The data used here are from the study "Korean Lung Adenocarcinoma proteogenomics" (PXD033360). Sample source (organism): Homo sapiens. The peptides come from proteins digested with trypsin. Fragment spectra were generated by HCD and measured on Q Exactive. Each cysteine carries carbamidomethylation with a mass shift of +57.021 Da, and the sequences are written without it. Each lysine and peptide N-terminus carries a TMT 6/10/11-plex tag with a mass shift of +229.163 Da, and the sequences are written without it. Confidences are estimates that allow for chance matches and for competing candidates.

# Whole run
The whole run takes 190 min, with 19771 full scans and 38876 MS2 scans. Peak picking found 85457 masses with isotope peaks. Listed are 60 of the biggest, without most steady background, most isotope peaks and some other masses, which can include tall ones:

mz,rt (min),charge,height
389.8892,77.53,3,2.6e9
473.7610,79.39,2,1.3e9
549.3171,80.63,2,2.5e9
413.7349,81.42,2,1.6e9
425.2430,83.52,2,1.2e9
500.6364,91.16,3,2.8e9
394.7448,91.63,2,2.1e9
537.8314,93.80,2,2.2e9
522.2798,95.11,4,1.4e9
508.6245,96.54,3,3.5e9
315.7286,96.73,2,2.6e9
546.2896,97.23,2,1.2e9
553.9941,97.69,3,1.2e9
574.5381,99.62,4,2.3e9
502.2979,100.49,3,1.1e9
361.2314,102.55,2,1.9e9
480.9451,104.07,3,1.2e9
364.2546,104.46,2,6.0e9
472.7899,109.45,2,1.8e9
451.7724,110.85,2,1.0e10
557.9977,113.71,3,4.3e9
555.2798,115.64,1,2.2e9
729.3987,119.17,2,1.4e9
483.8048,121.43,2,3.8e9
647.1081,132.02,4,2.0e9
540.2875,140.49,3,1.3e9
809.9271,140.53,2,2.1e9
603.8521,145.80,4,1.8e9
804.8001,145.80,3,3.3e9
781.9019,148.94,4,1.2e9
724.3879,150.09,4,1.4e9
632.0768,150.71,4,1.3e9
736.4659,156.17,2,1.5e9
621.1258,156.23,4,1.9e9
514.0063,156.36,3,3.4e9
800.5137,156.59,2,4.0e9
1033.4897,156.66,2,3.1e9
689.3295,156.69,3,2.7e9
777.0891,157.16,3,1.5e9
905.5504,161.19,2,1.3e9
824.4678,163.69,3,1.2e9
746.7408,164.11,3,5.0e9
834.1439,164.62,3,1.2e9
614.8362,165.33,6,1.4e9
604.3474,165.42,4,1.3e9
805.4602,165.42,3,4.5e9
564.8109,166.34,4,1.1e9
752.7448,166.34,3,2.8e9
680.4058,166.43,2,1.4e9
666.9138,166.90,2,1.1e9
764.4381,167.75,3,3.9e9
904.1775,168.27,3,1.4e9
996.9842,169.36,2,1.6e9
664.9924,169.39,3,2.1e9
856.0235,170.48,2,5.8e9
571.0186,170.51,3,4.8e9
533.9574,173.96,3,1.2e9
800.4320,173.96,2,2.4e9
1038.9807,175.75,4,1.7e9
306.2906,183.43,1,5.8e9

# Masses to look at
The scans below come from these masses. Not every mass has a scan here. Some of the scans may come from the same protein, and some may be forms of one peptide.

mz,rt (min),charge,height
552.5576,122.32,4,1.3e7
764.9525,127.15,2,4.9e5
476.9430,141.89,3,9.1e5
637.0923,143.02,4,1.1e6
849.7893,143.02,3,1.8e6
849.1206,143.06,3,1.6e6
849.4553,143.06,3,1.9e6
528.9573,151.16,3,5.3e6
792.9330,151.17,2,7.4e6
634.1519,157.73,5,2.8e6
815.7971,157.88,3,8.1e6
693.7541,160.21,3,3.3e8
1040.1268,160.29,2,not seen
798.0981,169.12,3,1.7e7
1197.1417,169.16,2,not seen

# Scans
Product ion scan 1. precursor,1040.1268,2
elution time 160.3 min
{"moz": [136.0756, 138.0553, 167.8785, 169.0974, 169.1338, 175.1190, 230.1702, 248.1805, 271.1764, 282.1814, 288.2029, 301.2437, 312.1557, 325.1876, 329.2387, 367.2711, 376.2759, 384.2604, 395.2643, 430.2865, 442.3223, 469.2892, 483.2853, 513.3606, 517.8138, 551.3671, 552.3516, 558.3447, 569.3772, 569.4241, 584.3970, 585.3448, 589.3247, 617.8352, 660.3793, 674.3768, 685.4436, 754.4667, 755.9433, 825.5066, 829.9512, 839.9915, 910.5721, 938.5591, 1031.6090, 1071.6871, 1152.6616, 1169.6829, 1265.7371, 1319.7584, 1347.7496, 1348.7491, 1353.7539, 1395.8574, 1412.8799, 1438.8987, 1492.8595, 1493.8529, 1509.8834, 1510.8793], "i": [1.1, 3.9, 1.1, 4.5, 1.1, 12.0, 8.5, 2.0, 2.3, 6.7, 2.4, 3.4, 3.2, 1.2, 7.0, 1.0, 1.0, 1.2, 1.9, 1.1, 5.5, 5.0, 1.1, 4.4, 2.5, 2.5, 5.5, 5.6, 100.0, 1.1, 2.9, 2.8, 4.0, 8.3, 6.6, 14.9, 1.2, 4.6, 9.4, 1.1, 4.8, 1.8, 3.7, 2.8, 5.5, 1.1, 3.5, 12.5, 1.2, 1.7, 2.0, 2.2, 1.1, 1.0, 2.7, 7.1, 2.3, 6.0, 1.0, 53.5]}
Ion assignments: y1+ +R at 175.12; y2+ +L at 288.20; y5+ +PAL at 569.38; y8+ +ILD at 910.57; b1+ +V at 329.24; b2+ +I at 442.32; b3+ +A at 513.36; b4+ +A at 584.40; b5+ +T at 685.44; b9+ at 1169.68; b9++ at 585.34; b11+ +IL at 1395.86; b12+ +D at 1510.88; b12++ at 755.94; b14++ +PA at 839.99; y2-NH3+ at 271.18; y3-NH3+ at 384.26; y5-NH3+ at 552.35; b7-NH3+ at 938.56; b9-NH3+ at 1152.66; b10-NH3+ at 1265.74; b12-H2O+ at 1492.86; b12-NH3+ at 1493.85; a1+ at 301.24; p-NH3++ at 1031.61; int. PA at 169.10; int. PAL at 282.18; int. PALL at 395.26; intact tag at 230.17
Rank 1: VIAATNRVDILDPALLR, 99%

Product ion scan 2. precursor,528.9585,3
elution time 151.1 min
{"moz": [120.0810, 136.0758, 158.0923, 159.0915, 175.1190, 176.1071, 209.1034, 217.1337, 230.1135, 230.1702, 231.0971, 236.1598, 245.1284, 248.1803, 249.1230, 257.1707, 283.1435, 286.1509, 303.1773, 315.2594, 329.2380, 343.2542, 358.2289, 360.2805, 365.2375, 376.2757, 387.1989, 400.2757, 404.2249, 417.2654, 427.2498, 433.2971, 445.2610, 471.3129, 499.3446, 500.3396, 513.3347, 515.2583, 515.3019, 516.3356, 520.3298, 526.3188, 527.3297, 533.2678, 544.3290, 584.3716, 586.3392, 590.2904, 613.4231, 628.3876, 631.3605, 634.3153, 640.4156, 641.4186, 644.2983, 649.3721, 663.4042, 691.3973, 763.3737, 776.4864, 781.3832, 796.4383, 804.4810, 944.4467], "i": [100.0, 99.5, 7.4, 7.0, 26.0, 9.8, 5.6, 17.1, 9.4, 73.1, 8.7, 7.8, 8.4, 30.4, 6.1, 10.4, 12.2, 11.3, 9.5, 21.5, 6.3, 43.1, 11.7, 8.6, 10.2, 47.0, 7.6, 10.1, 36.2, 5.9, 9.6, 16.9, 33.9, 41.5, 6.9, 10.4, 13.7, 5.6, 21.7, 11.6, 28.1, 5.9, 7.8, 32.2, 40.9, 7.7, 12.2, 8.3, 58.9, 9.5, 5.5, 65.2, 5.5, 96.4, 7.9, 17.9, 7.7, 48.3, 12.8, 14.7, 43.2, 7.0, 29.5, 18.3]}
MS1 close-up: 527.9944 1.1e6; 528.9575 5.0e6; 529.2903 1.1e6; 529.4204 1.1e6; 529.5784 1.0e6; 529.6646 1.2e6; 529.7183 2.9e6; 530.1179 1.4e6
Ion assignments: y1+ +R at 175.12; y2+ +Q at 303.18; y3+ +T at 404.22; y4+ +E at 533.27; y5+ +T at 634.32; y6+ +F at 781.38; y7+ +Y at 944.45; b1+ +I at 343.25; b2+ +Q at 471.31; b4+ +GL at 641.42; b5+ +Y at 804.48; y1-NH3+ at 158.09; y2-NH3+ at 286.15; y3-NH3+ at 387.20; y4-H2O+ at 515.26; y6-H2O+ at 763.37; a1+ at 315.26; a3+ at 500.34; a4+ at 613.42; a5+ at 776.49; int. TQ at 230.11; int. TE at 231.10; int. FT at 249.12; imm. F at 120.08; imm. Y at 136.08; intact tag at 230.17
Rank 1: IQGLYFTETQR, 99%

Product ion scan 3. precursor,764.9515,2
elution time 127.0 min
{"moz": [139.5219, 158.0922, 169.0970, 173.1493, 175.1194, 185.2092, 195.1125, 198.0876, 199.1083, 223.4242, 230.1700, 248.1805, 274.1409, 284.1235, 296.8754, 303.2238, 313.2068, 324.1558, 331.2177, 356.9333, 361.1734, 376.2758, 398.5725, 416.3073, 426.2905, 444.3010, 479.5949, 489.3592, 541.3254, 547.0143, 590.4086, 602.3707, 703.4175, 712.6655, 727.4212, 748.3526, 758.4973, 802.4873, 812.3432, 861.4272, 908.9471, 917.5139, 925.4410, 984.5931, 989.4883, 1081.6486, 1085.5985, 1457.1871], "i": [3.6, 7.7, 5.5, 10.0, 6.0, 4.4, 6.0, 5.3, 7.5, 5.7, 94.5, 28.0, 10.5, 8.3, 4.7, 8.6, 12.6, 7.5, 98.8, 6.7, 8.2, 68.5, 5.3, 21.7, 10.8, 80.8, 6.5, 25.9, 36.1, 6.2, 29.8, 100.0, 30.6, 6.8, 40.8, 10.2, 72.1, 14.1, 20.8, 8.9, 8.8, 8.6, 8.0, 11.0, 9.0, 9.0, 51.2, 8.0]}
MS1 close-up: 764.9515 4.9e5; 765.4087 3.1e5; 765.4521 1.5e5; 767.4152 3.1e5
Ion assignments: y1+ +K at 376.28; y3+ +PE at 602.37; y4+ +T at 703.42; y5+ +V at 802.49; y6+ +D at 917.51; y8+ +PA at 1085.60; b1+ +T at 331.22; b2+ +I at 444.30; b5+ +PAD at 727.42; b2-H2O+ at 426.29; a1+ at 303.22; a2+ at 416.31; int. PA at 169.10; int. TP at 199.11; int. PAD at 284.12; intact tag at 230.17
Rank 1: TIPADVTPEK, 99%

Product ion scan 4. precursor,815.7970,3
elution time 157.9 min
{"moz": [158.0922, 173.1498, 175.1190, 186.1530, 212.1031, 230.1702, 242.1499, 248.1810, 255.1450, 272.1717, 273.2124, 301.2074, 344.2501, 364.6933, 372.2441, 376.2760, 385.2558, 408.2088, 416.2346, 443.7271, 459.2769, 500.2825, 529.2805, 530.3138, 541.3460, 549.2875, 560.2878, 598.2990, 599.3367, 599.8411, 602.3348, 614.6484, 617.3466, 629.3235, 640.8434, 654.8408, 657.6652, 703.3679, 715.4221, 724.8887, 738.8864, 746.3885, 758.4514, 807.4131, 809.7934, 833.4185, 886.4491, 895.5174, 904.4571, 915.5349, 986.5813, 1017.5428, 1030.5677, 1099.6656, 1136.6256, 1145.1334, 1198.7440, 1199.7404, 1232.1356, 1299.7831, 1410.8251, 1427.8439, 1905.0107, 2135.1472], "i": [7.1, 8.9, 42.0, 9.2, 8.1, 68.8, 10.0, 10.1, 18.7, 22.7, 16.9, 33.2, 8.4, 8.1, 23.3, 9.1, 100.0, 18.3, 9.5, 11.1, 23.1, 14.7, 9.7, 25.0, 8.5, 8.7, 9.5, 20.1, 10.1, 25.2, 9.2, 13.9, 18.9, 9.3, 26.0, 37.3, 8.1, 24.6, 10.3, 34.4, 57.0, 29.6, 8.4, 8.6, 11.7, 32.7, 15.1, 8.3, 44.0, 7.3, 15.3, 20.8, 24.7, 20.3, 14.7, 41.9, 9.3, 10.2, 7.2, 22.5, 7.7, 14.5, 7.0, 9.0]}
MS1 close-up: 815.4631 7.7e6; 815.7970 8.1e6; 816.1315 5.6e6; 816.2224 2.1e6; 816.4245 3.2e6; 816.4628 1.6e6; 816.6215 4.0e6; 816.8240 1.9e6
Ion assignments: y1+ +R at 175.12; y2+ +P at 272.17; y3+ +L at 385.26; y4+ +D at 500.28; y5+ +E at 629.32; y6+ +K at 986.58; y7+ +I at 1099.67; y8+ +V at 1198.74; y9+ +T at 1299.78; y10+ +Q at 1427.84; b1+ +A at 301.21; b2+ +A at 372.24; b3+ +S at 459.28; b4+ +A at 530.31; b5+ +S at 617.35; b6+ +E at 746.39; b7+ +S at 833.42; b8+ +A at 904.46; b9+ +L at 1017.54; b16++ at 1030.57; y1-NH3+ at 158.09; y2-NH3+ at 255.15; y10-NH3+ at 1410.83; b5-H2O+ at 599.34; b8-H2O+ at 886.45; a1+ at 273.21; a2+ at 344.25; p-NH3+++ at 809.79; int. LQ at 242.15; int. KED at 602.33; int. IKED at 715.42; intact tag at 230.17; y8+ isotope at 1199.74
Rank 1: AASASESALQTVIKEDLPR selected as M+1, 99%

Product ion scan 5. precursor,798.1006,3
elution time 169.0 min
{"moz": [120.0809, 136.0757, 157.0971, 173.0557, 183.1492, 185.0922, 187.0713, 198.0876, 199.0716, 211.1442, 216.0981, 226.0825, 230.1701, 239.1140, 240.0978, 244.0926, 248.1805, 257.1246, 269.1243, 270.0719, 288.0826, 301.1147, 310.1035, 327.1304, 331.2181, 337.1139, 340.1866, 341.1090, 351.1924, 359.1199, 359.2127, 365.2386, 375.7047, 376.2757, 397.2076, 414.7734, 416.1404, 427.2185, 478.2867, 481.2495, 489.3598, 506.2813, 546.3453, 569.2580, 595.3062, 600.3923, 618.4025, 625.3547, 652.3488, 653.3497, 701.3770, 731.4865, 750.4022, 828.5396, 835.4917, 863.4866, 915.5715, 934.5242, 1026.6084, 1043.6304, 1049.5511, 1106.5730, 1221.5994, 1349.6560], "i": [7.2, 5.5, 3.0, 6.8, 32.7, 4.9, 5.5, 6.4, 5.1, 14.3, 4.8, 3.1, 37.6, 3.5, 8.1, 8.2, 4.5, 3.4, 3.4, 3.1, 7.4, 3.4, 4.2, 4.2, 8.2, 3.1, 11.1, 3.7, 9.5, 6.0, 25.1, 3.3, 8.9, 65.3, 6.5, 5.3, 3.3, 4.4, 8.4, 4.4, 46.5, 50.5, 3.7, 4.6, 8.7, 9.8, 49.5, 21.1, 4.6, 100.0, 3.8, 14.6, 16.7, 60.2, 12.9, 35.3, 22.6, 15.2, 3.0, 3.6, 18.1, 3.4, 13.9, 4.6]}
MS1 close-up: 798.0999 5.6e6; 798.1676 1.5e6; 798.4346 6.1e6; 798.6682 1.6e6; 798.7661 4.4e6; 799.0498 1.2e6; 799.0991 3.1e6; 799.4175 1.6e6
Ion assignments: y1+ +K at 376.28; y2+ +I at 489.36; y3+ +E at 618.40; y4+ +I at 731.49; y5+ +P at 828.54; y5++ at 414.77; y6+ +S at 915.57; y7+ +Q at 1043.63; b1+ +E at 359.21; b2+ +F at 506.28; b3+ +F at 653.35; b4+ +P at 750.40; b5+ +I at 863.49; b6+ +A at 934.52; b7+ +D at 1049.55; b8+ +G at 1106.57; b9+ +D at 1221.60; b10+ +Q at 1349.66; y3-H2O+ at 600.39; y7-NH3+ at 1026.61; a1+ at 331.22; a2+ at 478.29; a3+ at 625.35; a5+ at 835.49; int. SP-CO at 157.10; int. DG at 173.06; int. PI-CO at 183.15; int. SP at 185.09; int. AD at 187.07; int. QS-H2O at 198.09; int. PI at 211.14; int. QS at 216.10; int. DQ at 244.09; int. QQ at 257.12; int. DGD at 288.08; int. GDQ at 301.11; int. PIE at 340.19; int. ADGD at 359.12; int. PIAD at 397.21; int. DGDQ at 416.14; int. SPIE at 427.22; int. PIADGD at 569.26; imm. F at 120.08; intact tag at 230.17
Rank 1: EFFPIADGDQQSPIEIK, 99%

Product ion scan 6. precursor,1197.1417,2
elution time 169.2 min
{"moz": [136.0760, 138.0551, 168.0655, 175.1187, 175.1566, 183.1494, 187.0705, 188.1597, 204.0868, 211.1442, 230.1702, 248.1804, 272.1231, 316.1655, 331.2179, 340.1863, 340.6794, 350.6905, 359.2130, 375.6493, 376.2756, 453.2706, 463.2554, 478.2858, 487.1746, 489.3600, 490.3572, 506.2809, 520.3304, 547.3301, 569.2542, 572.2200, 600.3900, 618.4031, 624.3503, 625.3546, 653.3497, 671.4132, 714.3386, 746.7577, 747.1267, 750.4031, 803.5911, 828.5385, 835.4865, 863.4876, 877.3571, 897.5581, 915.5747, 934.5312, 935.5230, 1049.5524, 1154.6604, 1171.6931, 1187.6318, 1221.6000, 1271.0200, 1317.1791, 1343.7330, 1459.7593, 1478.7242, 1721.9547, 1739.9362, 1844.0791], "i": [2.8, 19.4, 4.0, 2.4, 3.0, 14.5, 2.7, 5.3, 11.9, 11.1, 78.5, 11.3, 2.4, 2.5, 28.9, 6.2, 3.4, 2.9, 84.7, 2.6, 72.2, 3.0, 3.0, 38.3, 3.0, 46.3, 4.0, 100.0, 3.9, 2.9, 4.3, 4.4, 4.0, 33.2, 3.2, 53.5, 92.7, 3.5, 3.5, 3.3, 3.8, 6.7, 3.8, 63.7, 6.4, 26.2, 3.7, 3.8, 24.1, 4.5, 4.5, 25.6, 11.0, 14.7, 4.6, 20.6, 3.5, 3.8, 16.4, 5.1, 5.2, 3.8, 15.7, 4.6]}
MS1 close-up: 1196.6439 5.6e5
Ion assignments: y1+ +K at 376.28; y2+ +I at 489.36; y3+ +E at 618.40; y5+ +PI at 828.54; y6+ +S at 915.57; y8+ +QQ at 1171.69; y10+ +GD at 1343.73; y14+ at 1739.94; b1+ +E at 359.21; b2+ +F at 506.28; b3+ +F at 653.35; b4+ +P at 750.40; b5+ +I at 863.49; b6+ +A at 934.53; b7+ +D at 1049.55; b9+ +GD at 1221.60; y3-H2O+ at 600.39; y6-H2O+ at 897.56; y8-NH3+ at 1154.66; a1+ at 331.22; a2+ at 478.29; a3+ at 625.35; a5+ at 835.49; p-H2O++ at 1187.63; int. PI-CO at 183.15; int. AD at 187.07; int. PI at 211.14; int. PIE at 340.19; int. PIEI at 453.27; int. PIADGD at 569.25; intact tag at 230.17
Rank 1: EFFPIADGDQQSPIEIK selected as M+1, 99%

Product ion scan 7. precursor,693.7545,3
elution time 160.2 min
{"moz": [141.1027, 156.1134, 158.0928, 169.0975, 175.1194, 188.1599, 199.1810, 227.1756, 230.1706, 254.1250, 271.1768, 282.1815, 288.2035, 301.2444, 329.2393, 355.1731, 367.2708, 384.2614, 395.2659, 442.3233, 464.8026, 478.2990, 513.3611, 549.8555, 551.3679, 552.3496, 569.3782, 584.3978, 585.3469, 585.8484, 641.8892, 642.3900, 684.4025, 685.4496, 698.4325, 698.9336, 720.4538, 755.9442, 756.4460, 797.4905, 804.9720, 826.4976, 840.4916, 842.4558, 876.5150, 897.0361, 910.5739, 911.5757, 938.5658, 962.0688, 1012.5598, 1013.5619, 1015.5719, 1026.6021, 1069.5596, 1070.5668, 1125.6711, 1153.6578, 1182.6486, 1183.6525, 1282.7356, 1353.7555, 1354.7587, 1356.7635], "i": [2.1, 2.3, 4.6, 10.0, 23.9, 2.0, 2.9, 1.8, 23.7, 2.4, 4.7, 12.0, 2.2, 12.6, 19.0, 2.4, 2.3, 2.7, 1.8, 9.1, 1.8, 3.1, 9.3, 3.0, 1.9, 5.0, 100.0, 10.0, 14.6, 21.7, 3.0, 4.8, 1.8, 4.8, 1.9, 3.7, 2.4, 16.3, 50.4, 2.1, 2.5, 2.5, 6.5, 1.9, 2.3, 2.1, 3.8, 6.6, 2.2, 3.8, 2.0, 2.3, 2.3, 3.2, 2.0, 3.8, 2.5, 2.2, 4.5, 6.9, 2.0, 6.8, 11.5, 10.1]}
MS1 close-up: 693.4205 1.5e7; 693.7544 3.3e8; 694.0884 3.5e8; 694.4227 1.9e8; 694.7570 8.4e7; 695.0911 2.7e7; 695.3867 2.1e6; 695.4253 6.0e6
Same neutral mass as scan 1, in a different charge state and at about the same time. Recurring here: scan 1's b4+, b5+, b9++, b12++, y1+, y2+, y5+ and y8+.
Ion assignments: y1+ +R at 175.12; y2+ +L at 288.20; y5+ +PAL at 569.38; y6+ +D at 684.40; y7+ +L at 797.49; y8+ +I at 910.57; b1+ +V at 329.24; b2+ +I at 442.32; b3+ +A at 513.36; b4+ +A at 584.40; b5+ +T at 685.45; b7++ +NR at 478.30; b9++ +VD at 585.35; b10++ +I at 641.89; b11++ +L at 698.43; b12++ +D at 755.94; y1-NH3+ at 158.09; y2-NH3+ at 271.18; y3-NH3+ at 384.26; y5-NH3+ at 552.35; b7-NH3+ at 938.57; a1+ at 301.24; int. PA-CO at 141.10; int. PA at 169.10; int. IL-CO at 199.18; int. IL at 227.18; int. PAL at 282.18; int. PALL at 395.27; intact tag at 230.17; b10++ isotope at 642.39
Rank 1: VIAATNRVDILDPALLR, 99%

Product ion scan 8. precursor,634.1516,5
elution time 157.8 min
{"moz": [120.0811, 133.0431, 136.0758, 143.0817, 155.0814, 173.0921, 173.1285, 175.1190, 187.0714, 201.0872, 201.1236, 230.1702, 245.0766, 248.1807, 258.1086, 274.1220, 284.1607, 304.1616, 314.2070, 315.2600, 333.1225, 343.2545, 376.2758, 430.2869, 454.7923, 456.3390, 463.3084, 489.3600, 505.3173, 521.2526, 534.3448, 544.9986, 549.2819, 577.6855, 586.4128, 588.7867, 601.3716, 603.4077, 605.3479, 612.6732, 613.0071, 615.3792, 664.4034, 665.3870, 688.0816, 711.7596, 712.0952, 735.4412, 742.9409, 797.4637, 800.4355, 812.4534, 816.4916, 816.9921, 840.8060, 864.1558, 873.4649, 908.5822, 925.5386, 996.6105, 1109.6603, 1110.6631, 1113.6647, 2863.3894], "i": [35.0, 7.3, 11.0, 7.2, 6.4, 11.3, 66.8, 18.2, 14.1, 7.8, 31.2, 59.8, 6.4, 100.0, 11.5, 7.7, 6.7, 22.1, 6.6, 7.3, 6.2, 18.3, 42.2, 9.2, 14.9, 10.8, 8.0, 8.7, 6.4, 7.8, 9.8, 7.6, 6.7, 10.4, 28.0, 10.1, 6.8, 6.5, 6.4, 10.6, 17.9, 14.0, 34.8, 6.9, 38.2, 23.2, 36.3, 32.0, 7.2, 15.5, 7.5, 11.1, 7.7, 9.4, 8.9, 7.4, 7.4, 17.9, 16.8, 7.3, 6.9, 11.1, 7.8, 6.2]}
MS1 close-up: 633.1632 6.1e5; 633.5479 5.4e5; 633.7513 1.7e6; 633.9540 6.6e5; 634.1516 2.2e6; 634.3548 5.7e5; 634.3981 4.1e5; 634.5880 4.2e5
Ion assignments: y1+ +K at 376.28; y2+ +L at 489.36; y3+ +P at 586.41; y6+ +PPQ at 908.58; y6++ at 454.79; y8++ +HR at 601.37; b2+ +SL at 430.29; imm. F at 120.08; imm. C(cam) at 133.04; intact tag at 230.17
Rank 1: SLLCTAEGEAAAFLVSNHRPPQPLK selected as M+2, 80%; SLLCTAEGEAAAFLVSN[Deamidated]HRPPQPLK selected as M+1, 5%
Deamidation and a 13C precursor both add about 1 Da.

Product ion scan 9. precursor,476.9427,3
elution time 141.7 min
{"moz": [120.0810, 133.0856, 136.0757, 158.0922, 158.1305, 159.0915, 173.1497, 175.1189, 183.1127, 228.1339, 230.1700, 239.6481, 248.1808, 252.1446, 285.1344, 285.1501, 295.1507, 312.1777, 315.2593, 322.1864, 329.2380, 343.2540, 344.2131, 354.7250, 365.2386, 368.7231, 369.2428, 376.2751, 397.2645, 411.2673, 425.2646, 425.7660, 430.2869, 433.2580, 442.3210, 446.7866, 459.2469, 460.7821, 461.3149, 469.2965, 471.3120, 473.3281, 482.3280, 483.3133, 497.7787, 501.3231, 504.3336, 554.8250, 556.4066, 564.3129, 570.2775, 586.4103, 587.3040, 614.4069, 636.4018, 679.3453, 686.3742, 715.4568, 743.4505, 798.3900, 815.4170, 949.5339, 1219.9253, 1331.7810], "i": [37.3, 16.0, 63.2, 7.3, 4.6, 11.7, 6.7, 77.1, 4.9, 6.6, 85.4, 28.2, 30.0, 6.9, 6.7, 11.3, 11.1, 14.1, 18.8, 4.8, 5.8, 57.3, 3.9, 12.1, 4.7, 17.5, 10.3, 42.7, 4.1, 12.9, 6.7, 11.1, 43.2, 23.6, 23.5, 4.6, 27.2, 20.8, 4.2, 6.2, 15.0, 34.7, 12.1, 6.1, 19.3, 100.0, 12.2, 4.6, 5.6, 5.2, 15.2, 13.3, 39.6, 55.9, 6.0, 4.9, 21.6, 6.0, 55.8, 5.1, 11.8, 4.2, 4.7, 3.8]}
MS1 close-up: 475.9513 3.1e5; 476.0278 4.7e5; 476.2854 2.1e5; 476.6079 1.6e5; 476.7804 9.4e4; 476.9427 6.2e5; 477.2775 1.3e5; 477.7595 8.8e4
Ion assignments: y1+ +R at 175.12; y2+ +H at 312.18; y3+ +F at 459.25; y4+ +Q at 587.30; y5+ +V at 686.37; y6+ +E at 815.42; b1+ +L at 343.25; b2+ +S at 430.29; b3+ +A at 501.32; b4+ +L at 614.41; b5+ +E at 743.45; y1-NH3+ at 158.09; y2-NH3+ at 295.15; y4-NH3+ at 570.28; y6-NH3+ at 798.39; b3-H2O+ at 483.31; a1+ at 315.26; a3+ at 473.33; a4+ at 586.41; a5+ at 715.46; int. VQ at 228.13; int. FH at 285.13; imm. F at 120.08; intact tag at 230.17
Rank 1: LSALEVQFHR, 99%

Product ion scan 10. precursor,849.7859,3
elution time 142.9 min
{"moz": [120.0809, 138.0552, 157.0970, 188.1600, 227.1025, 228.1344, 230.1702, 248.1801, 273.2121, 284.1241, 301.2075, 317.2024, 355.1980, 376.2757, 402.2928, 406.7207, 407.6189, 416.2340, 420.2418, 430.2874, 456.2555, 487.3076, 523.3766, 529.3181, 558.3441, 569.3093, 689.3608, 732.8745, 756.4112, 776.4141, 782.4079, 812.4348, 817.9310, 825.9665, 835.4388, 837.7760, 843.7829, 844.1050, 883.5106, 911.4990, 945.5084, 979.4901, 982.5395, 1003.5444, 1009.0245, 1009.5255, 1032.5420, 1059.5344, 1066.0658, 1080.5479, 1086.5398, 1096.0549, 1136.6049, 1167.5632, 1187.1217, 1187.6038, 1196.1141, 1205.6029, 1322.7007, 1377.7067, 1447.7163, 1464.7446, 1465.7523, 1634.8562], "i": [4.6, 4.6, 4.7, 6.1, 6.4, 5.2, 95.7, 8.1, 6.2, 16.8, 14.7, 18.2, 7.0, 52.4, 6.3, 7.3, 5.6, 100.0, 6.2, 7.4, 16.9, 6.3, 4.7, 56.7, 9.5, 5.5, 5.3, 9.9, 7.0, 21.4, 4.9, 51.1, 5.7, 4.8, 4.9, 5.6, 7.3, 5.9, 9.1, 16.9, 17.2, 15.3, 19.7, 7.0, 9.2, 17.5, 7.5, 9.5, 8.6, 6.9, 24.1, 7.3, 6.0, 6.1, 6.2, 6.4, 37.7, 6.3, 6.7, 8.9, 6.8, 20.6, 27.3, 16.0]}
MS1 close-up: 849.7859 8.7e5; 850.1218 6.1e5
Ion assignments: y1+ +K at 376.28; y4++ +FCR at 420.24; y7+ +PAE at 1136.60; y10+ +GPS at 1377.71; y10++ at 689.36; y11+ +S at 1464.74; y11++ at 732.87; y12++ +V at 782.41; y13+ +A at 1634.86; y13++ at 817.93; y17++ at 1009.02; b1+ +A at 301.21; b2+ +D at 416.23; b3+ +L at 529.32; b6+ +PEG at 812.43; b7+ +V at 911.50; b8+ +A at 982.54; y11-NH3+ at 1447.72; a1+ at 273.21; a7+ at 883.51; int. GV at 157.10; int. PE at 227.10; int. GVA at 228.13; int. PEG at 284.12; imm. F at 120.08; intact tag at 230.17; y17++ isotope at 1009.53; y11+ isotope at 1465.75
Rank 1: ADLPEGVAVSGPSPAEFCRK selected as M+2, 99%

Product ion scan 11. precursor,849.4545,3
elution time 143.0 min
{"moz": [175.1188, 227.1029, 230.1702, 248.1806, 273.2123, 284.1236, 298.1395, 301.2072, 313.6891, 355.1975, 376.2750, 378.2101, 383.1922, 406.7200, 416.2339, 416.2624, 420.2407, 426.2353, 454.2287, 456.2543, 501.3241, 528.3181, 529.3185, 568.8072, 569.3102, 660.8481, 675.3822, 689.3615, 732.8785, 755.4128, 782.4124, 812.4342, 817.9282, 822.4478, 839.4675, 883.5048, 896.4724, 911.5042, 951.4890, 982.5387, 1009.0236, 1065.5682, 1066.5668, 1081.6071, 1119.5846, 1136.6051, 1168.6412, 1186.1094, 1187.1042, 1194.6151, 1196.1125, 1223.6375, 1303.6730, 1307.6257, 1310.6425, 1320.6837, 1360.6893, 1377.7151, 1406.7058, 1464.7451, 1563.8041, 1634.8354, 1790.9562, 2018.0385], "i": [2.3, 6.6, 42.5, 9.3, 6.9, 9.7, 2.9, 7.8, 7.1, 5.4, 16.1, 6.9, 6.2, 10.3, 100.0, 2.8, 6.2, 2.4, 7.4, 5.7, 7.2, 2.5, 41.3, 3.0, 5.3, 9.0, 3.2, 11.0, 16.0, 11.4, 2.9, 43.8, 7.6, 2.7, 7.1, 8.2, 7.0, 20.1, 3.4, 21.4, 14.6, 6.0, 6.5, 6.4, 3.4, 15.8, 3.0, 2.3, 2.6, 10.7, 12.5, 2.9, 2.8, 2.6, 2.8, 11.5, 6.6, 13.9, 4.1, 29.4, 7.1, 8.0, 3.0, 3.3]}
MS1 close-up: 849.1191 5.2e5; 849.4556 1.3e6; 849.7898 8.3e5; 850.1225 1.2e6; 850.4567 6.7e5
Ion assignments: y1+ +K at 376.28; y4+ +FCR at 839.47; y4++ at 420.24; y7+ +PAE at 1136.61; y7++ at 568.81; y8+ +S at 1223.64; y9+ +P at 1320.68; y9++ at 660.85; y10+ +G at 1377.72; y10++ at 689.36; y11+ +S at 1464.75; y11++ at 732.88; y12+ +V at 1563.80; y12++ at 782.41; y13+ +A at 1634.84; y13++ at 817.93; y15+ +GV at 1790.96; y17++ +PE at 1009.02; y18++ +L at 1065.57; b1+ +A at 301.21; b2+ +D at 416.23; b3+ +L at 529.32; b5+ +PE at 755.41; b6+ +G at 812.43; b7+ +V at 911.50; b8+ +A at 982.54; b9+ +V at 1081.61; b10+ +S at 1168.64; y3-NH3+ at 675.38; y4-NH3+ at 822.45; y5-NH3+ at 951.49; y7-NH3+ at 1119.58; y9-NH3+ at 1303.67; y10-NH3+ at 1360.69; a1+ at 273.21; a3+ at 501.32; a7+ at 883.50; int. PE at 227.10; int. PEG at 284.12; int. PAE at 298.14; int. PEGV at 383.19; int. PEGVA at 454.23; intact tag at 230.17; y7++ isotope at 569.31
Rank 1: ADLPEGVAVSGPSPAEFCRK selected as M+1, 99%

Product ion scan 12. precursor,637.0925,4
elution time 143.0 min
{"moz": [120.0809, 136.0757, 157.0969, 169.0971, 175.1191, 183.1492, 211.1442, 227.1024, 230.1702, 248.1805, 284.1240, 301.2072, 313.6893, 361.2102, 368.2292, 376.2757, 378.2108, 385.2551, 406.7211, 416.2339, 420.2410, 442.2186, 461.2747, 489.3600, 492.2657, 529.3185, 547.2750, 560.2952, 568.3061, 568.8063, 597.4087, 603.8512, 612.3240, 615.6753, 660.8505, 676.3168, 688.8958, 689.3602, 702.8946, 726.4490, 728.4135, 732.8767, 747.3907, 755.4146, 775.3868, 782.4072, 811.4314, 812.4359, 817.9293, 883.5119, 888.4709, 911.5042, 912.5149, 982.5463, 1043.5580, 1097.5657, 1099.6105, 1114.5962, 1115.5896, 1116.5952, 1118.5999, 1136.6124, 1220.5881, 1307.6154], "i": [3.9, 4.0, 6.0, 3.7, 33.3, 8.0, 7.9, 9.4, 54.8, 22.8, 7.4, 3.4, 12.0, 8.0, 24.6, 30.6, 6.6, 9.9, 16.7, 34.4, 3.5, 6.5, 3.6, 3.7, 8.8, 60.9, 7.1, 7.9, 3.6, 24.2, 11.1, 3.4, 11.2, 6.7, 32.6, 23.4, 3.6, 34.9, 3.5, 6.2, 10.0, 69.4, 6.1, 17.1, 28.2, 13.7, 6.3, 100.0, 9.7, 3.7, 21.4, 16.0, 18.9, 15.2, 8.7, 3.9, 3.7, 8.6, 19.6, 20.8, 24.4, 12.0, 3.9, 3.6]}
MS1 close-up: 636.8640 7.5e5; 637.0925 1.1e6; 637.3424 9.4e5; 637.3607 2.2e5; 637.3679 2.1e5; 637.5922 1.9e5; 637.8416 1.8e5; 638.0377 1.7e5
Ion assignments: y1+ +K at 376.28; y4++ +FCR at 420.24; y7+ +PAE at 1136.61; y7++ at 568.81; y8++ +S at 612.32; y9++ +P at 660.85; y10++ +G at 689.36; y11++ +S at 732.88; y12++ +V at 782.41; y13++ +A at 817.93; b1+ +A at 301.21; b2+ +D at 416.23; b3+ +L at 529.32; b5+ +PE at 755.41; b6+ +G at 812.44; b7+ +V at 911.50; b8+ +A at 982.55; y7-H2O+ at 1118.60; y7-NH3++ at 560.30; a7+ at 883.51; int. GV at 157.10; int. PA at 169.10; int. LP-CO at 183.15; int. LP at 211.14; int. PE at 227.10; int. PEG at 284.12; imm. F at 120.08; intact tag at 230.17
Rank 1: ADLPEGVAVSGPSPAEFCRK, 99%

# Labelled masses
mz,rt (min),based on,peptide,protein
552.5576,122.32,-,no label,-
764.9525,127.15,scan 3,TIPADVTPEK,RHOT2
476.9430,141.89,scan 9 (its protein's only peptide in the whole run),LSALEVQFHR,UPF3A (rests on one peptide)
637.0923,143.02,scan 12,ADLPEGVAVSGPSPAEFCRK,RHOT2
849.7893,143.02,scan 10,ADLPEGVAVSGPSPAEFCRK selected as M+2,RHOT2
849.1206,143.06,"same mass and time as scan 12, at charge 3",ADLPEGVAVSGPSPAEFCRK,RHOT2
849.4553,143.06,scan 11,ADLPEGVAVSGPSPAEFCRK selected as M+1,RHOT2
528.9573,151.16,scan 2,IQGLYFTETQR,LAMA3
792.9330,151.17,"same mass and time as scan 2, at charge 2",IQGLYFTETQR,LAMA3
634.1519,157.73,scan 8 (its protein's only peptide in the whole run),SLLCTAEGEAAAFLVSNHRPPQPLK selected as M+2 (uncertain),CA13 (rests on one peptide)
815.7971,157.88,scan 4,AASASESALQTVIKEDLPR selected as M+1,LAMA3
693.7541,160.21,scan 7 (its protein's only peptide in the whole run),VIAATNRVDILDPALLR,PSMC3 (rests on one peptide)
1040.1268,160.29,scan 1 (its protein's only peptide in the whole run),VIAATNRVDILDPALLR,PSMC3 (rests on one peptide)
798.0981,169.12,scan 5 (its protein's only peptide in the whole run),EFFPIADGDQQSPIEIK,CA13 (rests on one peptide)
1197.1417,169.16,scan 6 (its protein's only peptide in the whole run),EFFPIADGDQQSPIEIK selected as M+1,CA13 (rests on one peptide)

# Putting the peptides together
- Scans 2 and 4: 2 peptides of Laminin subunit alpha-3 (LAMA3, Q16787). These scans cover residues 1618-1628 and 2196-2214 of its 3333 residues.
- Scans 3, 10, 11 and 12: 2 peptides of Mitochondrial Rho GTPase 2 (RHOT2, Q8IXI1). These scans cover residues 41-50 and 526-545 of its 618 residues.
- Scans 5, 6 and 8: 2 peptides of Carbonic anhydrase 13 (CA13, Q8N1Q1). These scans cover residues 19-35 and 229-253 of its 262 residues.